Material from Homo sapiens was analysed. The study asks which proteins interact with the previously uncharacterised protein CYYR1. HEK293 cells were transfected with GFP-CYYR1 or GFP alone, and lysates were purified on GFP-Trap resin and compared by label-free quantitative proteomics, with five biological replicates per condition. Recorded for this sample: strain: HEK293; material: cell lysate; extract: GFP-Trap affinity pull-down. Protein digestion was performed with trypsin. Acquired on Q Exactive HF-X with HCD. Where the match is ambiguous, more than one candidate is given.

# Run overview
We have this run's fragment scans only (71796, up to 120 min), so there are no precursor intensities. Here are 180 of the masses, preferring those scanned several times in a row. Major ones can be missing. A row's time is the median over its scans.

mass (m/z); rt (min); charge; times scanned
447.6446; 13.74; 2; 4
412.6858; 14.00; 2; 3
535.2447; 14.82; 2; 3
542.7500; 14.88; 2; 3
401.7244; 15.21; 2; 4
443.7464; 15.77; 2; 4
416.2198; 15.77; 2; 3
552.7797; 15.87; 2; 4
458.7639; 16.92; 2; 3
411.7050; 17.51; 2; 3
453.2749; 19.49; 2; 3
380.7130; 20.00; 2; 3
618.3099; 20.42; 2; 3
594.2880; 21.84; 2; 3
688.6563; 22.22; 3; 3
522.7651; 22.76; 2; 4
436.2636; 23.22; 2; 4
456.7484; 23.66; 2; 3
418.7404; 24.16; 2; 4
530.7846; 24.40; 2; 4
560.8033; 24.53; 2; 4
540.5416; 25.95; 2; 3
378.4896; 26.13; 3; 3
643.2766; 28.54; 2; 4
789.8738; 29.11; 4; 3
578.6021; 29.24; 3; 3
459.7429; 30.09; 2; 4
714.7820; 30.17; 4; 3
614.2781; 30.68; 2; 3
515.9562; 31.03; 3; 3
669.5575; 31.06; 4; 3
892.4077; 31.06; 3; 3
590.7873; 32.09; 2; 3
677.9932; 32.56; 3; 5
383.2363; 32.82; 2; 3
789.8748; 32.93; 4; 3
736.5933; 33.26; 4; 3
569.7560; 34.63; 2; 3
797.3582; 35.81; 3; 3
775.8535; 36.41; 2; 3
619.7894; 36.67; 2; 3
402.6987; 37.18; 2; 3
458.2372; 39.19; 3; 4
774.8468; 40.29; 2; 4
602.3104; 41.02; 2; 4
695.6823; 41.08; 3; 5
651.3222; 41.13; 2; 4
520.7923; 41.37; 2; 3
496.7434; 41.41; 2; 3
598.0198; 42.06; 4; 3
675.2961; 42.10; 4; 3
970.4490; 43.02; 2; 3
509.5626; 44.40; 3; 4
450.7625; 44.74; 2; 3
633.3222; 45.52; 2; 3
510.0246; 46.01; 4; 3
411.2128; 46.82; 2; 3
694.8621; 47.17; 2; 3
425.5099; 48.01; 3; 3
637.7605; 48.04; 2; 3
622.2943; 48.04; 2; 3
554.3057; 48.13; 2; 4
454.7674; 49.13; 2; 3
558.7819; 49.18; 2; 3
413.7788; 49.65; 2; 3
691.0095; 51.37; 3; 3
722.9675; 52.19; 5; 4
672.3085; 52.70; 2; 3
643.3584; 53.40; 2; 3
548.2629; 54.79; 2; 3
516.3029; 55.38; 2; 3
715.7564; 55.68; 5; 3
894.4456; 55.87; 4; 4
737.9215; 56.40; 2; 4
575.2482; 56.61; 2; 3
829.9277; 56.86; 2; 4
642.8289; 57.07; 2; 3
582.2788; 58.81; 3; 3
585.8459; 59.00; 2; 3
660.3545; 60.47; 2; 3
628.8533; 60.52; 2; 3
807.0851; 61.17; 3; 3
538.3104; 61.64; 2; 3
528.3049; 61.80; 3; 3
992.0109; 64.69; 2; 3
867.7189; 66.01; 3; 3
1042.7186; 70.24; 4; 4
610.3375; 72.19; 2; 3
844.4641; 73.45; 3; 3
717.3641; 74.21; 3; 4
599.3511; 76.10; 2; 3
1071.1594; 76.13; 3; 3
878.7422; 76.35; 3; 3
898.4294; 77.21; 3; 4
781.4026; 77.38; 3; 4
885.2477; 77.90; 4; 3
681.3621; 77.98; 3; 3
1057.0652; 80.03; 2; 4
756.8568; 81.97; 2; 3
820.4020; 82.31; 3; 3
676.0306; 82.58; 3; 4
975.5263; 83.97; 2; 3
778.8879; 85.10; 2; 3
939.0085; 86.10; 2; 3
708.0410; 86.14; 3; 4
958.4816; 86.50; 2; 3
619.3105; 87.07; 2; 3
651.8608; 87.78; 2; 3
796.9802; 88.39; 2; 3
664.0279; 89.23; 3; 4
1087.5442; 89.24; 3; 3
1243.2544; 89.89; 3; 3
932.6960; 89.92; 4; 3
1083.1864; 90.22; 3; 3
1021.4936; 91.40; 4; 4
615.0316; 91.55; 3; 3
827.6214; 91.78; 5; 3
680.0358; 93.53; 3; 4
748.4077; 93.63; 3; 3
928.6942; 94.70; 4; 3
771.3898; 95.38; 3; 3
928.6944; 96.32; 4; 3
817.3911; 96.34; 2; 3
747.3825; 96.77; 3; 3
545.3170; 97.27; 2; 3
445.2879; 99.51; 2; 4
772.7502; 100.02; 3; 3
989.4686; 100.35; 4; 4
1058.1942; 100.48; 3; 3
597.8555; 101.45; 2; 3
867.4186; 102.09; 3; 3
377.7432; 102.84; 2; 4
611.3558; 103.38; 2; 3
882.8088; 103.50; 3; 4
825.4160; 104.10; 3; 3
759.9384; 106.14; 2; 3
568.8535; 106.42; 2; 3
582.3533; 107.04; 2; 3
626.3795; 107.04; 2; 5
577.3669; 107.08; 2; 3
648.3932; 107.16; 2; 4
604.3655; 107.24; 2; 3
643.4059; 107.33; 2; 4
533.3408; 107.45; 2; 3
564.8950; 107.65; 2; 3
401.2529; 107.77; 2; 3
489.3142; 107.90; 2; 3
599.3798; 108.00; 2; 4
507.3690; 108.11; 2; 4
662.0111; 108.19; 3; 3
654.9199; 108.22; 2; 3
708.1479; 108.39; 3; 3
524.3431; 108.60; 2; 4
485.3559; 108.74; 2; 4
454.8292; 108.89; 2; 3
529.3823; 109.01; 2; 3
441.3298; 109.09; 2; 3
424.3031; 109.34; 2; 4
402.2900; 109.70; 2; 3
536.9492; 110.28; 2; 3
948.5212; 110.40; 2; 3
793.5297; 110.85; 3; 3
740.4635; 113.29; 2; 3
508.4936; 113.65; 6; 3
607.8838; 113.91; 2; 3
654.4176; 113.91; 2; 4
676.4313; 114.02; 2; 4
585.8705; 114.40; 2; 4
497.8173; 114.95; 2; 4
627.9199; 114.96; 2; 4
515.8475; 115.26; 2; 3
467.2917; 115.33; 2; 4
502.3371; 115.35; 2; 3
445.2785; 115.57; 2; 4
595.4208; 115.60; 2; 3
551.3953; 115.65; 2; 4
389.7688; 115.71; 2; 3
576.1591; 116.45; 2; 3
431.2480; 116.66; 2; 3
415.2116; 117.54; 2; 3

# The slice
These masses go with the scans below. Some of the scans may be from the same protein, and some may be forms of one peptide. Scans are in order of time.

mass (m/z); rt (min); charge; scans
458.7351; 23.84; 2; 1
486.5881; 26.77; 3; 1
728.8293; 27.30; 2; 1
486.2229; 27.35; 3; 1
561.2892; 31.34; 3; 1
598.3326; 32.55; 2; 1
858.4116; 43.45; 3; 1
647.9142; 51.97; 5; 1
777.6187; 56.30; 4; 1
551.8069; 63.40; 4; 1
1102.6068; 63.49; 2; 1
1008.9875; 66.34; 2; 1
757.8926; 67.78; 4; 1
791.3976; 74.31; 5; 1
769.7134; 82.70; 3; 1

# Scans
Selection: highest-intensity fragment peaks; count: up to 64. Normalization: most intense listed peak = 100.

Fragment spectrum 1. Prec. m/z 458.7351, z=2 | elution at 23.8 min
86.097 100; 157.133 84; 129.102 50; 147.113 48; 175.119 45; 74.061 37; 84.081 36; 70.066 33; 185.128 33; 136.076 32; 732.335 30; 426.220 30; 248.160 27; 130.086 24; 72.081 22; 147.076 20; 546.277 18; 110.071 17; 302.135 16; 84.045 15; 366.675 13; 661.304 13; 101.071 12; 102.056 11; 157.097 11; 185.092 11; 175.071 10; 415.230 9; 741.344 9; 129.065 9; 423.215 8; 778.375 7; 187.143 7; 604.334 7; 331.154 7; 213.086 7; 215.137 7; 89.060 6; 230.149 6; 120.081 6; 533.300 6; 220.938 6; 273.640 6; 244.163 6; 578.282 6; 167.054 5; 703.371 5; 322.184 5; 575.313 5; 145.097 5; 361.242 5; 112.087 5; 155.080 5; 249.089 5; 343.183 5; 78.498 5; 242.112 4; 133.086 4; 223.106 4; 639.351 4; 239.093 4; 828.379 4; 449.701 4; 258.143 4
Peak identities: 175.119 is y1+, 322.184 is y2+, 546.277 is y4+, 273.640 is y4++, 661.304 is y5+, 331.154 is y5++, 732.335 is y6+, 366.675 is y6++, 423.215 is y7++, 185.128 is b2+, 157.133 is a2+, 86.097 is imm(L/I), 110.071 is imm(H), 112.087 is imm(R-NH3), 120.081 is imm(F)
Rank 1: ALADSHFR, almost certain, 99%
Source protein: 2-oxoglutarate and iron-dependent oxygenase JMJD4 (JMJD4, Q9H9V9)

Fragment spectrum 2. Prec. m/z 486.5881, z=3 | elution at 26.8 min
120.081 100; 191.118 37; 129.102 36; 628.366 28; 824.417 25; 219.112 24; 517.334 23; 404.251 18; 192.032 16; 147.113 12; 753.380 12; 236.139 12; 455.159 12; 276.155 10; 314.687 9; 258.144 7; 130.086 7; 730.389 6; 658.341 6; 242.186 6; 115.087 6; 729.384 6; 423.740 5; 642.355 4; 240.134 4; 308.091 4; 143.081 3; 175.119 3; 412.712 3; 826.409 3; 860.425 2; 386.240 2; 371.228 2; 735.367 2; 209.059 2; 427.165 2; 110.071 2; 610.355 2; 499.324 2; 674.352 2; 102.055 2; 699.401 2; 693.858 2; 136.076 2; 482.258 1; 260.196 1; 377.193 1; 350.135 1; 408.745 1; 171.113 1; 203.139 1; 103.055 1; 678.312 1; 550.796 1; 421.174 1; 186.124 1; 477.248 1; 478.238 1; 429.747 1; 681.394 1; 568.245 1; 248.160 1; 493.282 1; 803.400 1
Peak identities: 147.113 is y1+, 276.155 is y2+, 493.282 is y8++, 550.796 is y9++, 658.341 is y11++, 693.858 is y12++, 143.081 is b2+, 129.102 is y1-H2O+, 130.086 is y1-NH3+, 258.144 is y2-H2O+, 371.228 is y3-H2O+, 115.087 is a2+, 102.055 is imm(E), 110.071 is imm(H), 120.081 is imm(F)
Rank 1: AASQDHVRGFLEK, almost certain, 99%
Source protein: Nitric oxide synthase-interacting protein (NOSIP, Q9Y314)

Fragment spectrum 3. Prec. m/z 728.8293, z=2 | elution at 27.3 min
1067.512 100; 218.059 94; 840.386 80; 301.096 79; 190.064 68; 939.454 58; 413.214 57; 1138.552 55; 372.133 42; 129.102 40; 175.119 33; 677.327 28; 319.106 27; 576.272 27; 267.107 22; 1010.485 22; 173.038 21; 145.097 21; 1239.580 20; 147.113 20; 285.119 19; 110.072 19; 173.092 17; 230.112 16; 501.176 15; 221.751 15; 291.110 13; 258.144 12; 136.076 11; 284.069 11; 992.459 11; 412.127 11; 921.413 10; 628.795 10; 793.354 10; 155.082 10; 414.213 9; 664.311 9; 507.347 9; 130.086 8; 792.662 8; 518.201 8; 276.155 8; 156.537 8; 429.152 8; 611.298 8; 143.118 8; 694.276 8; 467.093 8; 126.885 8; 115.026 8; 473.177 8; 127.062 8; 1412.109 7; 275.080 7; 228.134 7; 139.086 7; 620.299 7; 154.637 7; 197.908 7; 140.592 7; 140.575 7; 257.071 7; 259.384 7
Peak identities: 147.113 is y1+, 276.155 is y2+, 413.214 is y3+, 576.272 is y4+, 677.327 is y5+, 840.386 is y6+, 939.454 is y7+, 1010.485 is y8+, 1067.512 is y9+, 1138.552 is y10+, 620.299 is y11++, 218.059 is b2+, 319.106 is b3+, 518.201 is b6+, 129.102 is y1-H2O+, 130.086 is y1-NH3+, 258.144 is y2-H2O+, 611.298 is y11-H2O++, 301.096 is b3-H2O+, 372.133 is b4-H2O+, 429.152 is b5-H2O+, 501.176 is b6-NH3+, 190.064 is a2+, 291.110 is a3+, 145.097 is internal TA-CO, 155.082 is internal TA-H2O, 173.092 is internal TA, 228.134 is internal GAV, 230.112 is internal TAG, 267.107 is internal HE, 110.072 is imm(H), 136.076 is imm(Y)
Rank 1: NCTAGAVYTYHEK, almost certain, 99%
Source protein: Nitric oxide synthase-interacting protein (NOSIP, Q9Y314)

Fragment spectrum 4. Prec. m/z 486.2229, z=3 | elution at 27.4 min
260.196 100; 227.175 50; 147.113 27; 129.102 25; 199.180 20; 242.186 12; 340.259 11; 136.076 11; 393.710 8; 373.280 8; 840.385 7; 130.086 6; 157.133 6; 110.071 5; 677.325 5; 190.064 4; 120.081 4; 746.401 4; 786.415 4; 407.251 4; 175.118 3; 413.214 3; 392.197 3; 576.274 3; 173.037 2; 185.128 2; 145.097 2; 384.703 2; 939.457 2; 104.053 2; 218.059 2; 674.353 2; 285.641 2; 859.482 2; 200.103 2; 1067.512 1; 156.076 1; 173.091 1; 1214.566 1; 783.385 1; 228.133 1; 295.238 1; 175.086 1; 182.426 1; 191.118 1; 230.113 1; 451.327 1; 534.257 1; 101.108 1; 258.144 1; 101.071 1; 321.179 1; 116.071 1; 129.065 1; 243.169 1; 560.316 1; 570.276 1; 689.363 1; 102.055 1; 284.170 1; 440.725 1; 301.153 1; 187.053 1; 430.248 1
Same neutral mass as scan 3, at another charge and at about the same time. Recurring here: scan 3's b2+, y1+, y3+, y4+, y5+, y6+, y7+ and y9+.
Peak identities: 147.113 is y1+, 413.214 is y3+, 576.274 is y4+, 677.325 is y5+, 840.385 is y6+, 939.457 is y7+, 1067.512 is y9+, 534.257 is y9++, 218.059 is b2+, 129.102 is y1-H2O+, 130.086 is y1-NH3+, 258.144 is y2-H2O+, 190.064 is a2+, 200.103 is internal AGA, 228.133 is internal GAV, 230.113 is internal TAG, 301.153 is internal TAGA, 101.108 is imm(K), 102.055 is imm(E), 110.071 is imm(H), 136.076 is imm(Y)
Rank 1: NCTAGAVYTYHEK, almost certain, 99%
Source protein: Nitric oxide synthase-interacting protein (NOSIP, Q9Y314)

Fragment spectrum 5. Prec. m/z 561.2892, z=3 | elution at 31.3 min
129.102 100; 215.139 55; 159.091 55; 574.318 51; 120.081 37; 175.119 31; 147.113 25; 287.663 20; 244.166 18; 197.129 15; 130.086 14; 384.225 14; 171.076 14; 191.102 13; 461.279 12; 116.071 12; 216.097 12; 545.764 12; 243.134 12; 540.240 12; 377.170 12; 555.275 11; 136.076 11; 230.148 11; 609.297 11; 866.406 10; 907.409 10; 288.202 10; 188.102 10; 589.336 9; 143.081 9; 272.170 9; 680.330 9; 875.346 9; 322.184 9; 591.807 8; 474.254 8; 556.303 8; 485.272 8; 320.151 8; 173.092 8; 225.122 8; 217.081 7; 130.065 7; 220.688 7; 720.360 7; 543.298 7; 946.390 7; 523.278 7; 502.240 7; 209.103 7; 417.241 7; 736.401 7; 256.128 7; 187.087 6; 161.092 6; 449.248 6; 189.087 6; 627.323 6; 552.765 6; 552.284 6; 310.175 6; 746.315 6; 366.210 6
Peak identities: 191.102 is y2+, 574.318 is y6+, 287.663 is y6++, 523.278 is y10++, 591.807 is y11++, 627.323 is y12++, 720.360 is y13++, 243.134 is b2+, 173.092 is y2-H2O+, 556.303 is y6-H2O+, 225.122 is b2-H2O+, 545.764 is b9-H2O++, 215.139 is a2+, 256.128 is internal PGT, 384.225 is internal PGTK, 485.272 is internal PGTKT, 159.091 is imm(W)
Rank 1: ELWAHKEVDPGTKTA, highly likely, 90%
Source protein: LIM domain-containing protein 2 (LIMD2, Q9BT23)

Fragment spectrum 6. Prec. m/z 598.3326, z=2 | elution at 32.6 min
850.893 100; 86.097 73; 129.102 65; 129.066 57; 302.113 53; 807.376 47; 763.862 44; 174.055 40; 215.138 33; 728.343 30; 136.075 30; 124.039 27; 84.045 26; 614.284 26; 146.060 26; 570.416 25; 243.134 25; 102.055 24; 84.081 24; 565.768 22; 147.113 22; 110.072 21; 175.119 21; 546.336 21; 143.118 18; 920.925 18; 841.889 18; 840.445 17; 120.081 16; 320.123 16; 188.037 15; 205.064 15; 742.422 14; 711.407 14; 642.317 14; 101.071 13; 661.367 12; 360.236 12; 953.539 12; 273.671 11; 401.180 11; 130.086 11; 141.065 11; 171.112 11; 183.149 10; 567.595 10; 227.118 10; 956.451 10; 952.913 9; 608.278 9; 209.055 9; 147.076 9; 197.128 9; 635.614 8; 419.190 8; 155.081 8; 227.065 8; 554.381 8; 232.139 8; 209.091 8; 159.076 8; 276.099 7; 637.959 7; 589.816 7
Peak identities: 147.113 is y1+, 711.407 is y6+, 840.445 is y7+, 953.539 is y8+, 243.134 is b2+, 129.102 is y1-H2O+, 130.086 is y1-NH3+, 102.055 is a1+, 215.138 is a2+, 589.816 is parent-NH3++, 84.045 is imm(E-H2O), 84.081 is imm(K-NH3), 86.097 is imm(L/I), 136.075 is imm(Y)
Rank 1: ELIESYSVKK, highly likely, 90%
Source protein: tRNA (guanine(10)-N(2))-methyltransferase TRMT11 (TRMT11, Q7Z4G4)

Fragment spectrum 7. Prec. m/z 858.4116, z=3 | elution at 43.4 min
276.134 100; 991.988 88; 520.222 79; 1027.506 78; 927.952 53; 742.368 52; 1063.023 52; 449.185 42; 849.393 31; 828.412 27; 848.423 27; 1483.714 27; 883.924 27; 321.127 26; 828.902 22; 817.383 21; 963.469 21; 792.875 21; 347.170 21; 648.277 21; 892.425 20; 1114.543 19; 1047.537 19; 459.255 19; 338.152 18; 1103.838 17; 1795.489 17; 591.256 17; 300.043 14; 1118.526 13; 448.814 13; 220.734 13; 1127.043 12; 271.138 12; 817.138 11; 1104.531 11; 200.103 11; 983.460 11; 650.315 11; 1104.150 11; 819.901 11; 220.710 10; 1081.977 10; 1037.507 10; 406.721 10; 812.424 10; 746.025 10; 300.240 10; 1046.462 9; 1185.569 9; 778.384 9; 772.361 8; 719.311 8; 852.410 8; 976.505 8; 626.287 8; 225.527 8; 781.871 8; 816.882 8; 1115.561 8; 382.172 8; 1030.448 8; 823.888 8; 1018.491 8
Peak identities: 848.423 is y9+, 976.505 is y10+, 1047.537 is y11+, 650.315 is y13++, 1483.714 is y15+, 742.368 is y15++, 792.875 is y16++, 828.412 is y17++, 892.425 is y18++, 927.952 is y19++, 963.469 is y20++, 991.988 is y21++, 1027.506 is y22++, 1063.023 is y23++, 1127.043 is y24++, 321.127 is b2+, 449.185 is b3+, 520.222 is b4+, 591.256 is b5+, 648.277 is b6+, 719.311 is b7+, 819.901 is y17-NH3++, 883.924 is y18-NH3++, 1018.491 is y22-H2O++, 1118.526 is y24-NH3++, 983.460 is b21-H2O++, 852.410 is parent-H2O+++, 200.103 is internal QA, 271.138 is internal QAA, 276.134 is internal FQ, 347.170 is internal FQA
Rank 1: (ac)-MFQAAGAAQATPSHDAKGGGSSTVQR, almost certain, 99%
Source protein: LIM domain-containing protein 2 (LIMD2, Q9BT23)

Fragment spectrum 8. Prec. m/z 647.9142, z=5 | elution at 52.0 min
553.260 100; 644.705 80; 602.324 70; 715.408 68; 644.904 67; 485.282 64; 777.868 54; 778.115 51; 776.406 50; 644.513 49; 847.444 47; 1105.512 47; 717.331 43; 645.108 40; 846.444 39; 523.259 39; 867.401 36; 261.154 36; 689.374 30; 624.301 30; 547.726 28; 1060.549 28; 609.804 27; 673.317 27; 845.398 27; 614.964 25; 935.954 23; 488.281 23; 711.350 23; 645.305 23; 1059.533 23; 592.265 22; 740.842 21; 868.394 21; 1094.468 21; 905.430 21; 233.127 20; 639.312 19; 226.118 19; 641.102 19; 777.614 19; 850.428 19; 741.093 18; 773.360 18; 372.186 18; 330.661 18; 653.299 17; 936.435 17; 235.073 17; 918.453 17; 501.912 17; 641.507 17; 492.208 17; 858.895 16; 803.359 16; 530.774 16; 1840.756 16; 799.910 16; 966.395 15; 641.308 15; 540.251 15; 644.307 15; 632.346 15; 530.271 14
Peak identities: 523.259 is y4+, 330.661 is y5++, 717.331 is y6+, 845.398 is y7+, 1105.512 is y9+, 553.260 is y9++, 609.804 is y10++, 773.360 is y19+++, 918.453 is b7+, 653.299 is b10++, 867.401 is b14++, 935.954 is b15++, 624.301 is b15+++, 673.317 is b16+++, 858.895 is b14-NH3++, 644.307 is parent-H2O^5, 644.513 is parent-NH3^5
Rank 1: KFENRDQYSHLLSDHFLPYQGHNSFR, highly likely, 90%
Source protein: tRNA (guanine(10)-N(2))-methyltransferase TRMT11 (TRMT11, Q7Z4G4)
Looks chimeric with: M(ox)SMKEVDEQMLNVQNK, 3+, precursor 647.30. Ions: 235.073 is b2+, 261.154 is y2+, 488.281 is y4+, 602.324 is y5+, 715.408 is y6+, 846.444 is y7+

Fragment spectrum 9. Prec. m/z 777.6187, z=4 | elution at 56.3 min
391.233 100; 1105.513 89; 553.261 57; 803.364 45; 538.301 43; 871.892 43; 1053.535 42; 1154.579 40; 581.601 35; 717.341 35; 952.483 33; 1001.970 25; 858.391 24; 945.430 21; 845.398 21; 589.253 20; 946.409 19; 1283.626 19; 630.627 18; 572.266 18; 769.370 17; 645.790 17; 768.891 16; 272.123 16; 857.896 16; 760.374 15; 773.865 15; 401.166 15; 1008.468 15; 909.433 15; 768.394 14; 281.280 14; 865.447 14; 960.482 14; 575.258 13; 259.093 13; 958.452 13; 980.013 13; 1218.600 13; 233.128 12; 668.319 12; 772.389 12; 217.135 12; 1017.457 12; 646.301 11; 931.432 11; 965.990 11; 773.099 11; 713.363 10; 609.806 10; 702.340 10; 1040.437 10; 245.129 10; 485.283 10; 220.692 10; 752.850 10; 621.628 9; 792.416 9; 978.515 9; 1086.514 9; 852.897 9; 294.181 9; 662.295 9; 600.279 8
Against scan 8, the neutral mass is about 128.09 Da lighter. The peaks in common include that scan's y6+, y7+, y9+, y9++ and y10++. Shifted by that mass, divided by the ion's charge: scan 8's b10++ to 589.253 (b9++ here), b14++ to 803.364 (b13++ here), b15++ to 871.892 (b14++ here), b15+++ to 581.601 (b14+++ here), b16+++ to 630.627 (b15+++ here).
Peak identities: 717.341 is y6+, 845.398 is y7+, 1008.468 is y8+, 1105.513 is y9+, 553.261 is y9++, 1218.600 is y10+, 609.806 is y10++, 852.897 is y14++, 909.433 is y15++, 965.990 is y16++, 662.295 is b5+, 1040.437 is b8+, 589.253 is b9++, 645.790 is b10++, 702.340 is b11++, 803.364 is b13++, 871.892 is b14++, 581.601 is b14+++, 945.430 is b15++, 630.627 is b15+++, 1001.970 is b16++, 668.319 is b16+++
Rank 1: FENRDQYSHLLSDHFLPYQGHNSFR, almost certain, 99%
Source protein: tRNA (guanine(10)-N(2))-methyltransferase TRMT11 (TRMT11, Q7Z4G4)

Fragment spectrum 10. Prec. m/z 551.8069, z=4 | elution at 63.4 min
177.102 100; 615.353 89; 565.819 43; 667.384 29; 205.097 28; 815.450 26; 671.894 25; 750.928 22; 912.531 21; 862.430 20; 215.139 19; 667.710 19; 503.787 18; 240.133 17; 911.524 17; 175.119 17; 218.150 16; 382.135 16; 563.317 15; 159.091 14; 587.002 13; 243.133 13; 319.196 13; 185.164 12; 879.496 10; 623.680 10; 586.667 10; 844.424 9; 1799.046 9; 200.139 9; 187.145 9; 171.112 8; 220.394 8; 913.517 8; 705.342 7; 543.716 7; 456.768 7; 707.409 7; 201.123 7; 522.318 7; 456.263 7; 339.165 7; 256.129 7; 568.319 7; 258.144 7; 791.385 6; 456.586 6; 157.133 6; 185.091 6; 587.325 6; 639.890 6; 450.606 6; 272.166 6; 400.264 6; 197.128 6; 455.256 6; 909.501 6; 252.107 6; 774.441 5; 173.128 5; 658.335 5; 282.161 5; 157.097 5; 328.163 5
Peak identities: 218.150 is y2+, 319.196 is y3+, 563.317 is y5+, 282.161 is y5++, 565.819 is y10++, 615.353 is y11++, 671.894 is y12++, 707.409 is y13++, 750.928 is y14++, 815.450 is y15++, 879.496 is y16++, 586.667 is y16+++, 205.097 is b2+, 791.385 is b7+, 862.430 is b8+, 200.139 is y2-H2O+, 201.123 is y2-NH3+, 844.424 is b8-H2O+, 177.102 is a2+, 215.139 is internal LE-CO, 240.133 is internal EK-H2O, 243.133 is internal LE, 258.144 is internal EK, 587.002 is y16+++ M+1
Rank 1: GFLEKESAIVSRPLNPFTAK, almost certain, 99%
Source protein: Nitric oxide synthase-interacting protein (NOSIP, Q9Y314)

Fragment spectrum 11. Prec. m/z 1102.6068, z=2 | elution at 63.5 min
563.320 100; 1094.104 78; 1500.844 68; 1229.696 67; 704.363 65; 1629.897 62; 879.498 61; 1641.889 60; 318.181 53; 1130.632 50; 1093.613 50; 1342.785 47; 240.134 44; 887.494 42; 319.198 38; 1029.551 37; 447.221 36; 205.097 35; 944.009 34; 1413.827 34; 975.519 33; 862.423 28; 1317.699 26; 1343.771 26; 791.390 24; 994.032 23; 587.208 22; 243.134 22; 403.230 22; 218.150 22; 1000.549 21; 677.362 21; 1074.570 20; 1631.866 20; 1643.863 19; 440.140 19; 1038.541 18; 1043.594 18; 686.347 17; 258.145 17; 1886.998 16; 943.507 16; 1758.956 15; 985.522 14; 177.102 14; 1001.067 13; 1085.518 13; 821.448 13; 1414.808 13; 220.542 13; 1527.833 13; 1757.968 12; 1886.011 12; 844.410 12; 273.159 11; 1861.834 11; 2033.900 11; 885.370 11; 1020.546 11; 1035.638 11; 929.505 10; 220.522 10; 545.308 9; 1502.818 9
The same neutral mass as scan 10, at another charge and at about the same time. Recurring here: scan 10's b2+, b7+, b8+, y2+, y3+, y5+ and y16++.
Peak identities: 218.150 is y2+, 319.198 is y3+, 563.320 is y5+, 677.362 is y6+, 887.494 is y8+, 1043.594 is y9+, 1130.632 is y10+, 1229.696 is y11+, 1342.785 is y12+, 1413.827 is y13+, 1500.844 is y14+, 1629.897 is y15+, 1757.968 is y16+, 879.498 is y16++, 1886.998 is y17+, 944.009 is y17++, 1000.549 is y18++, 205.097 is b2+, 318.181 is b3+, 447.221 is b4+, 704.363 is b6+, 791.390 is b7+, 862.423 is b8+, 975.519 is b9+, 1074.570 is b10+, 1317.699 is b12+, 1527.833 is b14+, 1641.889 is b15+, 821.448 is b15++, 1886.011 is b17+, 943.507 is b17++, 994.032 is b18++, 1029.551 is b19++, 545.308 is y5-H2O+, 686.347 is b6-H2O+, 844.410 is b8-H2O+, 985.522 is b18-NH3++, 1020.546 is b19-H2O++, 177.102 is a2+, 1093.613 is parent-H2O++, 1094.104 is parent-NH3++, 240.134 is internal EK-H2O, 243.134 is internal LE, 258.145 is internal EK
Rank 1: GFLEKESAIVSRPLNPFTAK, almost certain, 99%
Source protein: Nitric oxide synthase-interacting protein (NOSIP, Q9Y314)

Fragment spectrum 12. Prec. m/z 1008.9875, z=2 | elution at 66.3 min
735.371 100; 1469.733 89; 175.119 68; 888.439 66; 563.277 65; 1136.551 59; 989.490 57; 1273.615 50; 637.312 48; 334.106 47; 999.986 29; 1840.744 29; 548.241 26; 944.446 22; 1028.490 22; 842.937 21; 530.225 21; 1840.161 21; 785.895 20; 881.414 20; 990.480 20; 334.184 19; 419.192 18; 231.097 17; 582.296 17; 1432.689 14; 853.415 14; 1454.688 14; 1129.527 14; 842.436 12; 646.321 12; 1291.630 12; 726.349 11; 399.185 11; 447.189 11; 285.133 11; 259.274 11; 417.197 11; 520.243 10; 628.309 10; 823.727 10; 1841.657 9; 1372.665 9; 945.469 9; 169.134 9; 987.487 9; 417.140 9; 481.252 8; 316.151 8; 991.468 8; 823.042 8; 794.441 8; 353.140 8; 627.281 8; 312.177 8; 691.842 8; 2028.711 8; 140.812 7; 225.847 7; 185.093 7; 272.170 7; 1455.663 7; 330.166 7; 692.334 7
Peak identities: 175.119 is y1+, 563.277 is y5+, 888.439 is y8+, 989.490 is y9+, 1136.551 is y10+, 1273.615 is y11+, 637.312 is y11++, 1469.733 is y13+, 735.371 is y13++, 785.895 is y14++, 842.436 is y15++, 334.106 is b3+, 447.189 is b4+, 548.241 is b5+, 881.414 is b8+, 1028.490 is b9+, 1129.527 is b10+, 1454.688 is b13+, 628.309 is y11-H2O++, 530.225 is b5-H2O+, 627.281 is b6-H2O+, 726.349 is b7-H2O+, 419.192 is a4+, 520.243 is a5+, 999.986 is parent-H2O++, 285.133 is internal HF, 316.151 is internal SDL, 330.166 is internal DLT, 334.184 is internal PVH, 417.197 is internal SDLT, 481.252 is internal PVHF, 842.937 is y15++ M+1
Rank 1: MSDLTPVHFTPLDSSVDR, almost certain, 99%
Source protein: Nitric oxide synthase-interacting protein (NOSIP, Q9Y314)

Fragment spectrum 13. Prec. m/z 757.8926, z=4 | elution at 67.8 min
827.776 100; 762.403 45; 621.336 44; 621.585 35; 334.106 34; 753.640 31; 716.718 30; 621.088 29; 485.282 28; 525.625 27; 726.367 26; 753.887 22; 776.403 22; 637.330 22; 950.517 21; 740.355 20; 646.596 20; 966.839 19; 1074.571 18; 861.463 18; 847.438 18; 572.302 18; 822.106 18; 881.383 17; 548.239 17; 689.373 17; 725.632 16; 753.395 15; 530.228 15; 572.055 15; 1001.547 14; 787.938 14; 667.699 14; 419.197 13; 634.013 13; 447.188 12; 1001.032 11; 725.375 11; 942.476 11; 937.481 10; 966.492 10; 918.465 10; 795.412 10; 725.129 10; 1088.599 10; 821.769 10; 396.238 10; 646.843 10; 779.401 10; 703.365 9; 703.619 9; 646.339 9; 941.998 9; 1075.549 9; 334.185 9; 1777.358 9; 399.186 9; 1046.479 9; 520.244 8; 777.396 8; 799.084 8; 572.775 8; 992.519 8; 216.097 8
Compared with scan 12, the neutral mass is about 1011.58 Da heavier. Shared peaks include scan 12's b3+, b4+ and b5+.
Peak identities: 396.238 is y10+++, 787.938 is y14++, 525.625 is y14+++, 950.517 is y17++, 634.013 is y17+++, 1001.032 is y18++, 667.699 is y18+++, 1074.571 is y19++, 716.718 is y19+++, 762.403 is y20+++, 827.776 is y22+++, 861.463 is y23+++, 725.129 is y26++++, 334.106 is b3+, 447.188 is b4+, 548.239 is b5+, 941.998 is y17-NH3++, 992.519 is y18-NH3++, 530.228 is b5-H2O+, 419.197 is a4+, 520.244 is a5+, 753.395 is parent-H2O++++, 753.640 is parent-NH3++++, 334.185 is internal PVH, 725.375 is y26++++ M+1, 725.632 is y26++++ M+2, 753.887 is parent-NH3++++ M+1
Rank 1: MSDLTPVHFTPLDSSVDRVGLITRSER, highly likely, 90%
Source protein: Nitric oxide synthase-interacting protein (NOSIP, Q9Y314)

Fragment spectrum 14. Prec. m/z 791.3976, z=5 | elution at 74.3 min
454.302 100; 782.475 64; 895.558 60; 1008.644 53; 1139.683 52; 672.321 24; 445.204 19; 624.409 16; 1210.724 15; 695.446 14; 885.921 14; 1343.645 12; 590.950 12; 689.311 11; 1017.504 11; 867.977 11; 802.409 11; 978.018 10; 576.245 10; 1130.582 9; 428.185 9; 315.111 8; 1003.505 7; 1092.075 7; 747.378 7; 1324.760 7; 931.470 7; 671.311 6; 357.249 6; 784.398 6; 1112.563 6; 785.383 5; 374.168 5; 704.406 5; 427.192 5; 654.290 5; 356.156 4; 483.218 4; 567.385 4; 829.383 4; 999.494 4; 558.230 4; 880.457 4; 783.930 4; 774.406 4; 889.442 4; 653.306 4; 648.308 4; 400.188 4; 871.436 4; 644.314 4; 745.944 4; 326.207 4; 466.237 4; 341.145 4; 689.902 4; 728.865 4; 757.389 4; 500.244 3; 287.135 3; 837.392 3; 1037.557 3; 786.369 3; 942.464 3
Peak identities: 1003.505 is y8+, 1343.645 is y11+, 672.321 is y11++, 728.865 is y12++, 837.392 is y14++, 885.921 is y15++, 590.950 is y15+++, 745.944 is b13++, 867.977 is b15++, 978.018 is b17++, 1092.075 is b19++
Rank 1: VNLKKPQHVFSVLEDYGLDPNCIPENPHNIYFGR, about even, 60%
Source protein: tRNA (guanine(10)-N(2))-methyltransferase TRMT11 (TRMT11, Q7Z4G4), if the peptide is right

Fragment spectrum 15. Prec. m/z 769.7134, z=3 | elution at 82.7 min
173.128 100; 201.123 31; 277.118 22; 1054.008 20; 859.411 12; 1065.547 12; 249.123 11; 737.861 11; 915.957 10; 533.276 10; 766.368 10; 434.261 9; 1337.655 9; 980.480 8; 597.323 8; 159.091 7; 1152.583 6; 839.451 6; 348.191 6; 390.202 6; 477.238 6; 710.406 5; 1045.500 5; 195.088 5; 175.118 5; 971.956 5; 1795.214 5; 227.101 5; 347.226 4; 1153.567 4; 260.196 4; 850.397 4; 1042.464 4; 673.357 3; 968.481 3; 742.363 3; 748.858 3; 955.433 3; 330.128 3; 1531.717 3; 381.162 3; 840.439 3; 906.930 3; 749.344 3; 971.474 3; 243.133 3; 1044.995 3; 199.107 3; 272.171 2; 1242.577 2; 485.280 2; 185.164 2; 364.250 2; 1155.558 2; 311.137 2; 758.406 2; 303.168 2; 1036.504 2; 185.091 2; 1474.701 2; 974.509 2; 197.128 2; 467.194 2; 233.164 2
Peak identities: 260.196 is y2+, 347.226 is y3+, 434.261 is y4+, 597.323 is y5+, 710.406 is y6+, 839.451 is y7+, 968.481 is y8+, 1065.547 is y9+, 533.276 is y9++, 1152.583 is y10+, 1337.655 is y12+, 1474.701 is y13+, 737.861 is y13++, 1531.717 is y14+, 766.368 is y14++, 859.411 is y15++, 915.957 is y16++, 980.480 is y17++, 1054.008 is y18++, 201.123 is b2+, 348.191 is b3+, 477.238 is b4+, 1155.558 is b10+, 1242.577 is b11+, 850.397 is y15-H2O++, 971.474 is y17-H2O++, 1044.995 is y18-H2O++, 1045.500 is y18-NH3++, 971.956 is b17-H2O++, 173.128 is a2+, 185.091 is internal SP, 195.088 is internal GH, 199.107 is internal PE-CO, 227.101 is internal PE, 243.133 is internal EL, 249.123 is internal FE-CO, 277.118 is internal FE, 390.202 is internal IFE, 159.091 is imm(W)
Rank 1: SIFELWGHGQSPEELYSSLK, almost certain, 99%
Source protein: tRNA (guanine(10)-N(2))-methyltransferase TRMT11 (TRMT11, Q7Z4G4)

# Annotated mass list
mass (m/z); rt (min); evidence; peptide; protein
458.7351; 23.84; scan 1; ALADSHFR; JMJD4
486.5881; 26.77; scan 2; AASQDHVRGFLEK; NOSIP
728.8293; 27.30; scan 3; NCTAGAVYTYHEK; NOSIP
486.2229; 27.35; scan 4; NCTAGAVYTYHEK; NOSIP
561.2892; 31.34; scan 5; ELWAHKEVDPGTKTA; LIMD2
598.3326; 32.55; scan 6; ELIESYSVKK; TRMT11
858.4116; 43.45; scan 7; (ac)-MFQAAGAAQATPSHDAKGGGSSTVQR; LIMD2
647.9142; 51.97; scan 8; KFENRDQYSHLLSDHFLPYQGHNSFR; TRMT11
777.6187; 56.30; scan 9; FENRDQYSHLLSDHFLPYQGHNSFR; TRMT11
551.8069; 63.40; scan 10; GFLEKESAIVSRPLNPFTAK; NOSIP
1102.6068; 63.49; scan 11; GFLEKESAIVSRPLNPFTAK; NOSIP
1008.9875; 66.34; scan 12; MSDLTPVHFTPLDSSVDR; NOSIP
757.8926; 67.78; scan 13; MSDLTPVHFTPLDSSVDRVGLITRSER; NOSIP
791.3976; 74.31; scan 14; VNLKKPQHVFSVLEDYGLDPNCIPENPHNIYFGR (uncertain); TRMT11, if the peptide is right
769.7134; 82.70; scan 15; SIFELWGHGQSPEELYSSLK; TRMT11

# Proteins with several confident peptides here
- Scans 2, 3, 4, 10, 11, 12 and 13: 5 peptides of Nitric oxide synthase-interacting protein (NOSIP, Q9Y314). These scans cover residues 7-19, 105-132 and 194-220 of its 301 residues.
- Scans 5 and 7: 2 peptides of LIM domain-containing protein 2 (LIMD2, Q9BT23). These scans cover residues 1-26 and 113-127 of its 127 residues.
- Scans 6, 8, 9 and 15: 4 peptides of tRNA (guanine(10)-N(2))-methyltransferase TRMT11 (TRMT11, Q7Z4G4). These scans cover residues 72-91, 181-190 and 418-443 of its 463 residues. Scan 14 may belong here too.